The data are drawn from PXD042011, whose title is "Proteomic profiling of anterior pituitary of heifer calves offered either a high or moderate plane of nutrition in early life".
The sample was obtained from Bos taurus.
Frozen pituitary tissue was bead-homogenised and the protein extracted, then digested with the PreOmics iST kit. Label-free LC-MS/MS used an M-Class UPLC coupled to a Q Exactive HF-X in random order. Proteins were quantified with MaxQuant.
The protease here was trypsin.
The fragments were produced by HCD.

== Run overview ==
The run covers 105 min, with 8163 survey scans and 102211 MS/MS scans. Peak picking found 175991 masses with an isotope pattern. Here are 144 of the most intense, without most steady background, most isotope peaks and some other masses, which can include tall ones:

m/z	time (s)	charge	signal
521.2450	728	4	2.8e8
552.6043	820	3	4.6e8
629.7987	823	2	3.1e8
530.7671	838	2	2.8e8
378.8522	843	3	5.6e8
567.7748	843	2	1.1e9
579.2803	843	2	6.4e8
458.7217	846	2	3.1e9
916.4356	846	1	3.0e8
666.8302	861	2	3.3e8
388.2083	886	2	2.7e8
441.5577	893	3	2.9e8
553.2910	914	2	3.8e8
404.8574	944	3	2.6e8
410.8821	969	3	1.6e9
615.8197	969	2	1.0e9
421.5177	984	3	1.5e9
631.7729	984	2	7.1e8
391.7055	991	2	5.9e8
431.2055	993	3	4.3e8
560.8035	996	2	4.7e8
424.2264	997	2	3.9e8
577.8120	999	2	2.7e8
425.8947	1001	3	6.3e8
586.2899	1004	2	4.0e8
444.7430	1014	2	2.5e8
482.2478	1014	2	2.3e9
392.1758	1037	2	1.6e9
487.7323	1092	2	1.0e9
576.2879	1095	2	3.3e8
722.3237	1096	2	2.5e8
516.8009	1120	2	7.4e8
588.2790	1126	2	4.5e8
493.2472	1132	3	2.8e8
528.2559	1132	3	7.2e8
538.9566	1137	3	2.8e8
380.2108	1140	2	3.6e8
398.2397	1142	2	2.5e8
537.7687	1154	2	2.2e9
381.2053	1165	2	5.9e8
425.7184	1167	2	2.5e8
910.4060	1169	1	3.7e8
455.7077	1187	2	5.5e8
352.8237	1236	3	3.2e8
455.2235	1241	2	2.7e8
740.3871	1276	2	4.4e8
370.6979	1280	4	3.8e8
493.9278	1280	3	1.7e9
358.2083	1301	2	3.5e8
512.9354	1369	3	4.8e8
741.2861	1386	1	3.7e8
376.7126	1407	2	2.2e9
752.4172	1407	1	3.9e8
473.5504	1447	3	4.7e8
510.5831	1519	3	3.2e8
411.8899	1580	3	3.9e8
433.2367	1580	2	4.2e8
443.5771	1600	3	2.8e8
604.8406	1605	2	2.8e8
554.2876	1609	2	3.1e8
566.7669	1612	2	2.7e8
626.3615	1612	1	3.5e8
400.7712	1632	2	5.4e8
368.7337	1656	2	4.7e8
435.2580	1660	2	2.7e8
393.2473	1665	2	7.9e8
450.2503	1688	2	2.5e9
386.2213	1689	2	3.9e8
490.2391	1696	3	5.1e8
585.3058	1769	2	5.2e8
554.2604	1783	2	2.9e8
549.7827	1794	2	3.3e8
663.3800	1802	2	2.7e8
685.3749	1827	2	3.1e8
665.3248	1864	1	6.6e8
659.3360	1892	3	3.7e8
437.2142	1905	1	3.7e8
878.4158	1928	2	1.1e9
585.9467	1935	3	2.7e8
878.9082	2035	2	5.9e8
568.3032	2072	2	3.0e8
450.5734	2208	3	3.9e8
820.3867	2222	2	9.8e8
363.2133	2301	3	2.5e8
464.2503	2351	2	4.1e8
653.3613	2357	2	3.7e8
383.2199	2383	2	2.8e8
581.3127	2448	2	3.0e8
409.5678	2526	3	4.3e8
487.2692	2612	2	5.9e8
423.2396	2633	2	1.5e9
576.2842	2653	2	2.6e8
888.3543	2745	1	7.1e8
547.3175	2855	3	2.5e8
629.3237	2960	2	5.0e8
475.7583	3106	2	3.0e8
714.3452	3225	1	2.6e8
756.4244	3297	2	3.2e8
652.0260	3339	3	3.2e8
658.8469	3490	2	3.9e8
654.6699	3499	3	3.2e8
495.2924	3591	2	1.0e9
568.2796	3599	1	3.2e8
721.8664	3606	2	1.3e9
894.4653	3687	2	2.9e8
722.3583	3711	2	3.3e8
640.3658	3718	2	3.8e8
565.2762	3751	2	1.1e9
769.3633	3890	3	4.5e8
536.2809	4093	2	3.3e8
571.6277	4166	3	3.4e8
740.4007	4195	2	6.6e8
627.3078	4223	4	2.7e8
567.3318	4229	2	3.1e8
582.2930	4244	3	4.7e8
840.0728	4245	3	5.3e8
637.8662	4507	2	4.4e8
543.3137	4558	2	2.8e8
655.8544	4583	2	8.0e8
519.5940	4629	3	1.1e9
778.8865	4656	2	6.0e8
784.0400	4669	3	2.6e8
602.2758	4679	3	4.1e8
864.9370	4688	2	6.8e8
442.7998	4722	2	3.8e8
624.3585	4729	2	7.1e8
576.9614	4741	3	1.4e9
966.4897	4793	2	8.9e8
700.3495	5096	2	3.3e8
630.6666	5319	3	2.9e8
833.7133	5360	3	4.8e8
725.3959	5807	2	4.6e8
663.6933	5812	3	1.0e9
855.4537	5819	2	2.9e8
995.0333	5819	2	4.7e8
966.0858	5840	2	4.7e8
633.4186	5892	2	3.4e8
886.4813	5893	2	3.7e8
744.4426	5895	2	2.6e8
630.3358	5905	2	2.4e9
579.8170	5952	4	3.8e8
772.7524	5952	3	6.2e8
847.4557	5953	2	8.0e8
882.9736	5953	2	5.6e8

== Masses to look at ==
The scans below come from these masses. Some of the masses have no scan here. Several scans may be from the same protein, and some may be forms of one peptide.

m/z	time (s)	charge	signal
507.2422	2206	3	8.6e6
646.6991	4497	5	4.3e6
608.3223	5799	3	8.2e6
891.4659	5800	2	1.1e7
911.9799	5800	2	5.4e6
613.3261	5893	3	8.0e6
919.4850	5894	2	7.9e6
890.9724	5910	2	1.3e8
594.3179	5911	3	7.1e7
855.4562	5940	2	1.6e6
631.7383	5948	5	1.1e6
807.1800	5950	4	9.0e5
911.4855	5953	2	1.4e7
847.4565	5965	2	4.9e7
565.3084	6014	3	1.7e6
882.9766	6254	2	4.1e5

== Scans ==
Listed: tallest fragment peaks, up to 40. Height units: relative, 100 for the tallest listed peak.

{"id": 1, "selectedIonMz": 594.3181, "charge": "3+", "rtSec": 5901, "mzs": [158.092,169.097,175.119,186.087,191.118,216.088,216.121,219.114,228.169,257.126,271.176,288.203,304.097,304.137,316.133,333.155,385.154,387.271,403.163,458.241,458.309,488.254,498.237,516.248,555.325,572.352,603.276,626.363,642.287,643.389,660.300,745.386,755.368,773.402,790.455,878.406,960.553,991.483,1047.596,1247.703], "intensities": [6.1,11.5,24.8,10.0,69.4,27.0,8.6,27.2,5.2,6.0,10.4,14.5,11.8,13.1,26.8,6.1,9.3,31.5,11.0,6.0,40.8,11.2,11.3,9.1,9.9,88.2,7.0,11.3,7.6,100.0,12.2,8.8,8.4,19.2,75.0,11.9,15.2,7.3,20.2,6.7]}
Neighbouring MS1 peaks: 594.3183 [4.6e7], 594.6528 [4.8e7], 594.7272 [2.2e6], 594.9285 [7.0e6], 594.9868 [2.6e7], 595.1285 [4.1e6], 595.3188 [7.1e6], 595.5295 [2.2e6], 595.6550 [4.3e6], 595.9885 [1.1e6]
Rank 1: AFPAM(+15.99)SLSGLFANAVLR - confident, 99%
Fragment matches: y1 at 175.119, y2 at 288.203, y3 at 387.271, y4 at 458.309, y5 at 572.352, y6 at 643.389, y7 at 790.455, y9 at 960.553, y10 at 1047.596, y12 at 1247.703, b2 at 219.114, b9 at 878.406, b10 at 991.483, y1-17 at 158.092, y2-17 at 271.176, y5-17 at 555.325, y6-17 at 626.363, y15-17^2+ at 773.402, a2 at 191.118, internal PA at 169.097, internal AN at 186.087, internal ANA at 257.126, internal PAM(+15.99) at 316.133, internal FAN at 333.155, internal PAM(+15.99)S at 403.163, internal PAM(+15.99)SL at 516.248, internal PAM(+15.99)SLS at 603.276

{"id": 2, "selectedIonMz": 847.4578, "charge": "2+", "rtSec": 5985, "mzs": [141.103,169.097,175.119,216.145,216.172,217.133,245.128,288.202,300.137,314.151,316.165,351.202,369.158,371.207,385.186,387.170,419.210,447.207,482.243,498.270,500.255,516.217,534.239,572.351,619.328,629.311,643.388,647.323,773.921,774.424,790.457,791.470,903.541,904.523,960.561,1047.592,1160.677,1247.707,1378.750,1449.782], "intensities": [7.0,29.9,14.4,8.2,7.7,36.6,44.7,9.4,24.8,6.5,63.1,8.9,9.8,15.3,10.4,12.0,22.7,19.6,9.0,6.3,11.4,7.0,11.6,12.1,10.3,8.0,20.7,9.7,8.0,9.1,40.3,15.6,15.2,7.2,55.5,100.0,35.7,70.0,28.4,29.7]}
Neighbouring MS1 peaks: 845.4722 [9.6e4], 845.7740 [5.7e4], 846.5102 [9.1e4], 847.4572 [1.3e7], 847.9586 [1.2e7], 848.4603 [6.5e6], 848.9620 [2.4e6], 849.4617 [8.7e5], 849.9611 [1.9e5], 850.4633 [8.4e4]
Relative to scan 1, this peptide measures about 87.03 Da lighter. Recurring here: that scan's y1, y2, y5, y6, y7, y9, y10 and y12.
Rank 1: FPAMSLSGLFANAVLR - confident, 99%
Fragment matches: y1 at 175.119, y2 at 288.202, y5 at 572.351, y6 at 643.388, y7 at 790.457, y8 at 903.541, y9 at 960.561, y10 at 1047.592, y11 at 1160.677, y12 at 1247.707, y13 at 1378.750, y14 at 1449.782, y15^2+ at 773.921, b2 at 245.128, b3 at 316.165, b4 at 447.207, b5 at 534.239, b6 at 647.323, b6-18 at 629.311, a2 at 217.133, a4 at 419.210, a6 at 619.328, internal PA-28 at 141.103, internal PA at 169.097, internal PAM at 300.137, internal PAMS at 387.170, internal PAMSL at 500.255, y15^2+ iso1 at 774.424

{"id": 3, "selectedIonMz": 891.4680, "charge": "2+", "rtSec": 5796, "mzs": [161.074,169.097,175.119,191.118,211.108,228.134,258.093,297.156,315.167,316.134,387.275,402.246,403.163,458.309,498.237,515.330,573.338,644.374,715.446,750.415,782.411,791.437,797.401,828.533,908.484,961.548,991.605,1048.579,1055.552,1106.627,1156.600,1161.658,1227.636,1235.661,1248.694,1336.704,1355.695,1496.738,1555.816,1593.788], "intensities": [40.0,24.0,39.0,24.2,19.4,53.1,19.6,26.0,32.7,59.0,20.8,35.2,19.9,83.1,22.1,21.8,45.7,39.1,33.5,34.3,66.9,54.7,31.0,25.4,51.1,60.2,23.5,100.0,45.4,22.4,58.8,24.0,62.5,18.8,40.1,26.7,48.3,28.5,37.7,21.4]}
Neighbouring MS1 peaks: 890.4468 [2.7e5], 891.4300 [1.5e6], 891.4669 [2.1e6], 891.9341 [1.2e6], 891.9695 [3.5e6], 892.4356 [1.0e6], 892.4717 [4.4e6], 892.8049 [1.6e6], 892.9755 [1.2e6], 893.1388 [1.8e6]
Against scan 1, the neutral mass is about 0.99 Da heavier. Recurring here: that scan's y1, y3 and y4. Shifted by that mass: scan 1's y5 to 573.338, y6 to 644.374, y7 to 791.437, y9 to 961.548, y10 to 1048.579.
Rank 1: AFPAM(+15.99)SLSGLFAN(+0.98)AVLR - leaning, 75%; alternatively AFP(+15.99)AMSLSGLFAN(+0.98)AVLR - doubtful, 25%
Same sequence; the site is what is uncertain.
Fragment matches for the first candidate: y1 at 175.119, y3 at 387.275, y4 at 458.309, y5 at 573.338, y6 at 644.374, y7 at 791.437, y9 at 961.548, y10 at 1048.579, y11 at 1161.658, y12 at 1248.694, y15^2+ at 782.411, y15-64^2+ at 750.415, a2 at 191.118, internal PAM(+15.99) at 316.134, internal PAM(+15.99)S at 403.163

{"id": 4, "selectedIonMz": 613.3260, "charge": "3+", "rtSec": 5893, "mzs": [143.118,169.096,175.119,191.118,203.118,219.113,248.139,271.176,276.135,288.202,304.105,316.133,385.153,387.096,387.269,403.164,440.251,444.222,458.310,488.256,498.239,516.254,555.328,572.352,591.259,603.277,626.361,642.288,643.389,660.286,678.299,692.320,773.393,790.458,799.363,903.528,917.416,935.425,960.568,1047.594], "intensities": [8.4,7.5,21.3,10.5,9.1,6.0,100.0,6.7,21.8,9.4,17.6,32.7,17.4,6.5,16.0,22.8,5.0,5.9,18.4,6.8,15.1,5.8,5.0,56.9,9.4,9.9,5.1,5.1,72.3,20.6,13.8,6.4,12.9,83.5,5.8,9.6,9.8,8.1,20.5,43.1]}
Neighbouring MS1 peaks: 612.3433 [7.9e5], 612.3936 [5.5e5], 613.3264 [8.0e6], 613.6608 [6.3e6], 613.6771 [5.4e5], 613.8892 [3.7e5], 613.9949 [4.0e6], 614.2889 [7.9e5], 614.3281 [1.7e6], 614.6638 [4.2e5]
Compared with scan 1, this peptide measures about 57.02 Da heavier. Shared peaks include scan 1's y2, y3, y4, y5, y6, y7, y9 and y10. Shifted by that mass: scan 1's b2 to 276.135, b9 to 935.425.
Rank 1: (+57.02)-AFPAM(+15.99)SLSGLFANAVLR - leaning, 65%; alternatively (+57.02)-AFP(+15.99)AMSLSGLFANAVLR - doubtful, 5%
Same sequence; the site is what is uncertain.
Fragment matches for the first candidate: y1 at 175.119, y2 at 288.202, y3 at 387.269, y4 at 458.310, y5 at 572.352, y6 at 643.389, y7 at 790.458, y8 at 903.528, y9 at 960.568, y10 at 1047.594, b2 at 276.135, b4 at 444.222, b5 at 591.259, b6 at 678.299, b9 at 935.425, y2-17 at 271.176, y5-17 at 555.328, y6-17 at 626.361, b6-18 at 660.286, b9-18 at 917.416, a2 at 248.139, internal PA at 169.096, internal FA-28 at 191.118, internal FA at 219.113, internal PAM(+15.99) at 316.133, internal PAM(+15.99)S at 403.164, internal PAM(+15.99)SLS at 603.277

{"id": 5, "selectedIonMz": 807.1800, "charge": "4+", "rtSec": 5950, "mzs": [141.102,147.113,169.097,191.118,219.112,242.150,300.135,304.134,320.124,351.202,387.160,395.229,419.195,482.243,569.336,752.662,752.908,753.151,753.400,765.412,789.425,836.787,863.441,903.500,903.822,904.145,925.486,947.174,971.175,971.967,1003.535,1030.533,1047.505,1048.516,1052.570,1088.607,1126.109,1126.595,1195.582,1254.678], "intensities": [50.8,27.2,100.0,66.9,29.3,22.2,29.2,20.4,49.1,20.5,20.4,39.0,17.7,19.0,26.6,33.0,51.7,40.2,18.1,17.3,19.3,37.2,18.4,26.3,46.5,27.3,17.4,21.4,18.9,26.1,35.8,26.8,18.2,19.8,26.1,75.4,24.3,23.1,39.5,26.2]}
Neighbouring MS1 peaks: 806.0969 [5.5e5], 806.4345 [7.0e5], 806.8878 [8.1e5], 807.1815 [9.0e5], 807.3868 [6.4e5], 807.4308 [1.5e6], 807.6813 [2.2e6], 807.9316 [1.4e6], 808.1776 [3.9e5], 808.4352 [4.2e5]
Rank 1: AFPAMSLSGLFANAVLRAQHLHQLAADTFK - fairly confident, 90%
Fragment matches: y1 at 147.113, y3 at 395.229, y7 at 765.412, y9 at 1030.533, y19^2+ at 1052.570, y20^2+ at 1126.109, y23^2+ at 1254.678, y23^3+ at 836.787, y25^3+ at 903.500, y26^3+ at 947.174, y29^4+ at 789.425, b2 at 219.112, y10-17 at 1126.595, a2 at 191.118, internal MSLS at 419.195

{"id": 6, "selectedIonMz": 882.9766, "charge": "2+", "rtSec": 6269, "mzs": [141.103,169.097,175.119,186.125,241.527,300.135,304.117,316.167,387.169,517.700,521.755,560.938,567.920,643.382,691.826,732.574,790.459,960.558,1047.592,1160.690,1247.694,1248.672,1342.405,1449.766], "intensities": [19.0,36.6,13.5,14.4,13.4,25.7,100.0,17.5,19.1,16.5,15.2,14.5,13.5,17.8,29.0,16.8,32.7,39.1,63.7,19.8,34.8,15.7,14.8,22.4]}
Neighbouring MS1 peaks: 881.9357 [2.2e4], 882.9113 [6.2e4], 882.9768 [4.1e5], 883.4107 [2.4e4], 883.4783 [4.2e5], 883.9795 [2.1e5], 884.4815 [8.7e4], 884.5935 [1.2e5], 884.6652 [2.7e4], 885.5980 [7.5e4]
Compared with scan 1, this peptide measures about 15.99 Da lighter. Shared peaks include that scan's y1, y6, y7, y9, y10 and y12.
Rank 1: AFPAMSLSGLFANAVLR - confident, 98%
Fragment matches: y1 at 175.119, y6 at 643.382, y7 at 790.459, y9 at 960.558, y10 at 1047.592, y11 at 1160.690, y12 at 1247.694, y14 at 1449.766, b3 at 316.167, internal PA-28 at 141.103, internal PA at 169.097, internal PAM at 300.135, internal PAMS at 387.169

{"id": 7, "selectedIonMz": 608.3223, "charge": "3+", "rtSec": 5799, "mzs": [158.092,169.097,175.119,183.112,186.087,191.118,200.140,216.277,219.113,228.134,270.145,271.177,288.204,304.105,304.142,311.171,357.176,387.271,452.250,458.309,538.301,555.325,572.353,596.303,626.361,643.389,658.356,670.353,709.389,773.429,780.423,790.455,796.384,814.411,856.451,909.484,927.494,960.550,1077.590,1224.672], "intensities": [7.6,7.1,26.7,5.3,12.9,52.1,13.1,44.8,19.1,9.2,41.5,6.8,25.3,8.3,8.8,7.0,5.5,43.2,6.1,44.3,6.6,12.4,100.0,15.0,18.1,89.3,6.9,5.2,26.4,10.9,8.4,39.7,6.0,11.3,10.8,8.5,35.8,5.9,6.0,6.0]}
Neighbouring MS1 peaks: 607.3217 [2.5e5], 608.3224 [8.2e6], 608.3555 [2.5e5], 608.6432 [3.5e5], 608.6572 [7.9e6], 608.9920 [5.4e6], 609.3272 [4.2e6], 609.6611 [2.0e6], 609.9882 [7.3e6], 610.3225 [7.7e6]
Against scan 1, the neutral mass is about 42.01 Da heavier. Recurring here: that scan's y1, y2, y3, y4, y5, y6 and y7.
Rank 1: (+42.01)-AFPAM(+15.99)SLSGLFANAVLR - confident, 99%
Fragment matches: y1 at 175.119, y2 at 288.204, y3 at 387.271, y4 at 458.309, y5 at 572.353, y6 at 643.389, y7 at 790.455, y1-17 at 158.092, y2-17 at 271.177, y5-17 at 555.325, y6-17 at 626.361, y7-17 at 773.429, internal PA at 169.097, internal AN at 186.087, internal FA-28 at 191.118, internal FA at 219.113

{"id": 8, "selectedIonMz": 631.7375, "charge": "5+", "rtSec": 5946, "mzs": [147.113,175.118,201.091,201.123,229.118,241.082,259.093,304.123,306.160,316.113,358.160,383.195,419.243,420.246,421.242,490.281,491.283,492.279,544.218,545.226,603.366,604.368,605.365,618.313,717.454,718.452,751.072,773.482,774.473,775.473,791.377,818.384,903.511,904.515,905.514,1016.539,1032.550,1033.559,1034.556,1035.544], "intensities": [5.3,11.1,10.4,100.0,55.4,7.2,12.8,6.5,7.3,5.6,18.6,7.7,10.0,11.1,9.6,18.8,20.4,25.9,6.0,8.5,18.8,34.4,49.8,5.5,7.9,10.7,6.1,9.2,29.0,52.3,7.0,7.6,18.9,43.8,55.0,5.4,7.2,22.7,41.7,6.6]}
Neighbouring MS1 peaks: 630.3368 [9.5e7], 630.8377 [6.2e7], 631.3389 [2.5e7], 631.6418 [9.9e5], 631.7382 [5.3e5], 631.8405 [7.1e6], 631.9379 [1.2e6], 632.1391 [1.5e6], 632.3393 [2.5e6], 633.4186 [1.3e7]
Rank 1: FPAMSLSGLFANAVLRAQHLHQLAADTFK - tentative, 60%
Fragment matches: y1 at 147.113, y20^3+ at 751.072, b8 at 791.377
Probably mixed in: DLEEGILALMR, charge 2, m/z 630.34; its peaks: y1 at 175.118, b2 at 229.118, y2 at 306.160, b3 at 358.160, y3 at 419.243, y4 at 490.281, y5 at 603.366

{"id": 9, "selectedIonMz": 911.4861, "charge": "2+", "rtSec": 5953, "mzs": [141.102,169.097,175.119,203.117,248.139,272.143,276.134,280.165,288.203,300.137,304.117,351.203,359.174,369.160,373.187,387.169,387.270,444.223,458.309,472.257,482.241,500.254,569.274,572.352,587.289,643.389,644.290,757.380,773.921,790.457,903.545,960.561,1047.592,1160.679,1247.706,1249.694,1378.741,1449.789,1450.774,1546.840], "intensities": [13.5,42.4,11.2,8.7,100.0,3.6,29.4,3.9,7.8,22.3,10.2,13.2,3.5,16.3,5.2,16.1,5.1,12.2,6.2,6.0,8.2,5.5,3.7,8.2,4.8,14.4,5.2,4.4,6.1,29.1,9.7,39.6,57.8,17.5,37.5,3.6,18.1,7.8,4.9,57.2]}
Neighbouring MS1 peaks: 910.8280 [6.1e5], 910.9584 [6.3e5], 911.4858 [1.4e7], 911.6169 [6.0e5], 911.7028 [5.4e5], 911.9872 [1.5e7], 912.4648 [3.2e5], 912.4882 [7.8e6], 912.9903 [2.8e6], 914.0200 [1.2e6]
Against scan 6, the neutral mass is about 57.02 Da heavier. Shared peaks include that scan's y1, y6, y7, y9, y10, y11, y12 and y14. Moved by the same mass: scan 6's b3 to 373.187.
Rank 1: (+57.02)-AFPAMSLSGLFANAVLR - leaning, 65%
Fragment matches: y1 at 175.119, y2 at 288.203, y3 at 387.270, y4 at 458.309, y5 at 572.352, y6 at 643.389, y7 at 790.457, y8 at 903.545, y9 at 960.561, y10 at 1047.592, y11 at 1160.679, y12 at 1247.706, y13 at 1378.741, y14 at 1449.789, y15 at 1546.840, y15^2+ at 773.921, b2 at 276.134, b3 at 373.187, b4 at 444.223, b6-18 at 644.290, a2 at 248.139, internal PA-28 at 141.102, internal PA at 169.097, internal PAM at 300.137, internal PAMS at 387.169, internal PAMSL at 500.254, internal PAMSLS at 587.289

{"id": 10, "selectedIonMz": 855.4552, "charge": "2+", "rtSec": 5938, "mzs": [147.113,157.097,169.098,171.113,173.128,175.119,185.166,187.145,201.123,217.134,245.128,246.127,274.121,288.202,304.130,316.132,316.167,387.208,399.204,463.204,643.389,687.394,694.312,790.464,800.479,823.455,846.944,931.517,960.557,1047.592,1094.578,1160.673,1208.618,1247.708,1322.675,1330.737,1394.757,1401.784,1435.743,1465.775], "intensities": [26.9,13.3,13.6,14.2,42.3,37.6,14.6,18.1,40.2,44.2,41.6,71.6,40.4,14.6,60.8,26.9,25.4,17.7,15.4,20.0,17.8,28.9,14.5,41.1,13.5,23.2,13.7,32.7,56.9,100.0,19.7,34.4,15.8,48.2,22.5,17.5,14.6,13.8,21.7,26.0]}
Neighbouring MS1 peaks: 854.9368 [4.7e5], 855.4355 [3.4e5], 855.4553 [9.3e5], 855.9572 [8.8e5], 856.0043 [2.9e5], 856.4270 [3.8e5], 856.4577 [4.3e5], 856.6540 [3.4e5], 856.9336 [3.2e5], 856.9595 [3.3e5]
Relative to scan 2, this peptide measures about 15.99 Da heavier. Recurring here: scan 2's y1, y2, y6, y7, y9, y10, y11 and y12. Moved by the same mass: scan 2's b4 to 463.204, y13 to 1394.757, y14 to 1465.775.
Rank 1: FPAM(+15.99)SLSGLFANAVLR - confident, 99%
Fragment matches: y1 at 175.119, y2 at 288.202, y6 at 643.389, y7 at 790.464, y9 at 960.557, y10 at 1047.592, y11 at 1160.673, y12 at 1247.708, y13 at 1394.757, y14 at 1465.775, b2 at 245.128, b3 at 316.167, b4 at 463.204, y13-64 at 1330.737, y14-64 at 1401.784, b4-64 at 399.204, a2 at 217.134, precursor-64^2+ at 823.455, precursor-17^2+ at 846.944, internal PA at 169.098, internal GL at 171.113, internal SL-28 at 173.128, internal SL at 201.123, internal PAM(+15.99) at 316.132

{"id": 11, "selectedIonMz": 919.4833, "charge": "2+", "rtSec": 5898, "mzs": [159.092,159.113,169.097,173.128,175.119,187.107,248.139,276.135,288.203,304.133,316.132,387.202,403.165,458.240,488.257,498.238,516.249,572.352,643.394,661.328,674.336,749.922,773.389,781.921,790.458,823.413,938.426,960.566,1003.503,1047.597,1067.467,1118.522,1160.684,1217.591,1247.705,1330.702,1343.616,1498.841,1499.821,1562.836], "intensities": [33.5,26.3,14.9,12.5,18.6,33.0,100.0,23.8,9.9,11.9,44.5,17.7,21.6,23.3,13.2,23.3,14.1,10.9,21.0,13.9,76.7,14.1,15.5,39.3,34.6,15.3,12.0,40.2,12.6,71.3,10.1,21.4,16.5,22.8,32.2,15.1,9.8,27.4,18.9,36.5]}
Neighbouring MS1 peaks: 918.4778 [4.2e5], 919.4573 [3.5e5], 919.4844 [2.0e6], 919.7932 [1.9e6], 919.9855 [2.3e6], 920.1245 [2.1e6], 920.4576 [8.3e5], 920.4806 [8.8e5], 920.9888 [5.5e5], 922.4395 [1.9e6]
Relative to scan 1, this peptide measures about 57.02 Da heavier. Shared peaks include that scan's y1, y2, y5, y6, y7, y9, y10 and y12. Shifted by that mass: scan 1's b2 to 276.135 (b3 here).
Rank 1: GAFPAM(+15.99)SLSGLFANAVLR - leaning, 80%; alternatively GAFP(+15.99)AMSLSGLFANAVLR - doubtful, 15%
Same sequence; the site is what is uncertain.
Fragment matches for the first candidate: y1 at 175.119, y2 at 288.203, y5 at 572.352, y6 at 643.394, y7 at 790.458, y9 at 960.566, y10 at 1047.597, y11 at 1160.684, y12 at 1247.705, y15 at 1562.836, y15^2+ at 781.921, b3 at 276.135, y15-64 at 1498.841, y15-64^2+ at 749.922, a3 at 248.139, internal PA at 169.097, internal PAM(+15.99) at 316.132, internal AFPA at 387.202, internal PAM(+15.99)S at 403.165, internal PAM(+15.99)SL at 516.249

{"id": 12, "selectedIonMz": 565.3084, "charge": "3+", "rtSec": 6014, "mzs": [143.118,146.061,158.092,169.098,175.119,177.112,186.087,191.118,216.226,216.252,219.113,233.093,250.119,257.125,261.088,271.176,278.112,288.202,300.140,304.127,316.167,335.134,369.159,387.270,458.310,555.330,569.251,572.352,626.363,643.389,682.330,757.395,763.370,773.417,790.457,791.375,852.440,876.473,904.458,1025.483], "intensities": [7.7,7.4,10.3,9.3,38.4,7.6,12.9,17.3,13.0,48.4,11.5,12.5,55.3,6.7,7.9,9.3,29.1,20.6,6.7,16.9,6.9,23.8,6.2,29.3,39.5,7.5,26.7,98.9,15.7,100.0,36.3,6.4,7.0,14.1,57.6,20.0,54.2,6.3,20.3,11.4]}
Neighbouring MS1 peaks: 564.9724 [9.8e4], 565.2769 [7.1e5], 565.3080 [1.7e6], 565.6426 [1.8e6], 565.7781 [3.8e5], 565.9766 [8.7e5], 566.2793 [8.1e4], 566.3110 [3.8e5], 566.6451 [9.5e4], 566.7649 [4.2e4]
The same neutral mass as scan 2, in a different charge state and at about the same time. Recurring here: that scan's b3, y1, y2, y5, y6 and y7.
Rank 1: FPAMSLSGLFANAVLR - confident, 99%
Fragment matches: y1 at 175.119, y2 at 288.202, y3 at 387.270, y4 at 458.310, y5 at 572.352, y6 at 643.389, y7 at 790.457, b3 at 316.167, b8 at 791.375, b9 at 904.458, y1-17 at 158.092, y2-17 at 271.176, y5-17 at 555.330, y6-17 at 626.363, internal PA at 169.098, internal AN at 186.087, internal FA-28 at 191.118, internal FA at 219.113, internal ANA at 257.125, internal PAM at 300.140
Probably mixed in: NYGLLSC(+57.02)FR, charge 2, m/z 565.28; its peaks: b2 at 278.112, b3 at 335.134, y4 at 569.251, y5 at 682.330, y7 at 852.440

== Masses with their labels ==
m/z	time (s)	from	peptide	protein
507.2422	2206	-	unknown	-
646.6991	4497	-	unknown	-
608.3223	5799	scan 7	(+42.01)-AFPAM(+15.99)SLSGLFANAVLR	GH1
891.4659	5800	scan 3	AFPAM(+15.99)SLSGLFAN(+0.98)AVLR (site uncertain)	GH1
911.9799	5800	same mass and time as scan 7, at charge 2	(+42.01)-AFPAM(+15.99)SLSGLFANAVLR	GH1
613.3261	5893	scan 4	(+57.02)-AFPAM(+15.99)SLSGLFANAVLR (uncertain)	GH1, if the peptide is right
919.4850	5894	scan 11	GAFPAM(+15.99)SLSGLFANAVLR (site uncertain)	GH1
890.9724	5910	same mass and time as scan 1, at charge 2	AFPAM(+15.99)SLSGLFANAVLR	GH1
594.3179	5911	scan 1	AFPAM(+15.99)SLSGLFANAVLR	GH1
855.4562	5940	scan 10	FPAM(+15.99)SLSGLFANAVLR	GH1
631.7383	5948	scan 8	FPAMSLSGLFANAVLRAQHLHQLAADTFK (uncertain)	GH1, if the peptide is right
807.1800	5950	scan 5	AFPAMSLSGLFANAVLRAQHLHQLAADTFK	GH1
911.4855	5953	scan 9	(+57.02)-AFPAMSLSGLFANAVLR (uncertain)	GH1, if the peptide is right
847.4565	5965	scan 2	FPAMSLSGLFANAVLR	GH1
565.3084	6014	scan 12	FPAMSLSGLFANAVLR	GH1
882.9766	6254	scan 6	AFPAMSLSGLFANAVLR	GH1

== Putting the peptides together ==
- Scans 1, 2, 3, 5, 6, 7, 10, 11 and 12: 4 peptides of Somatotropin (GH1, P01246). These scans cover residues 26-56 of its 217 residues. Scans 4, 8 and 9 may belong here too.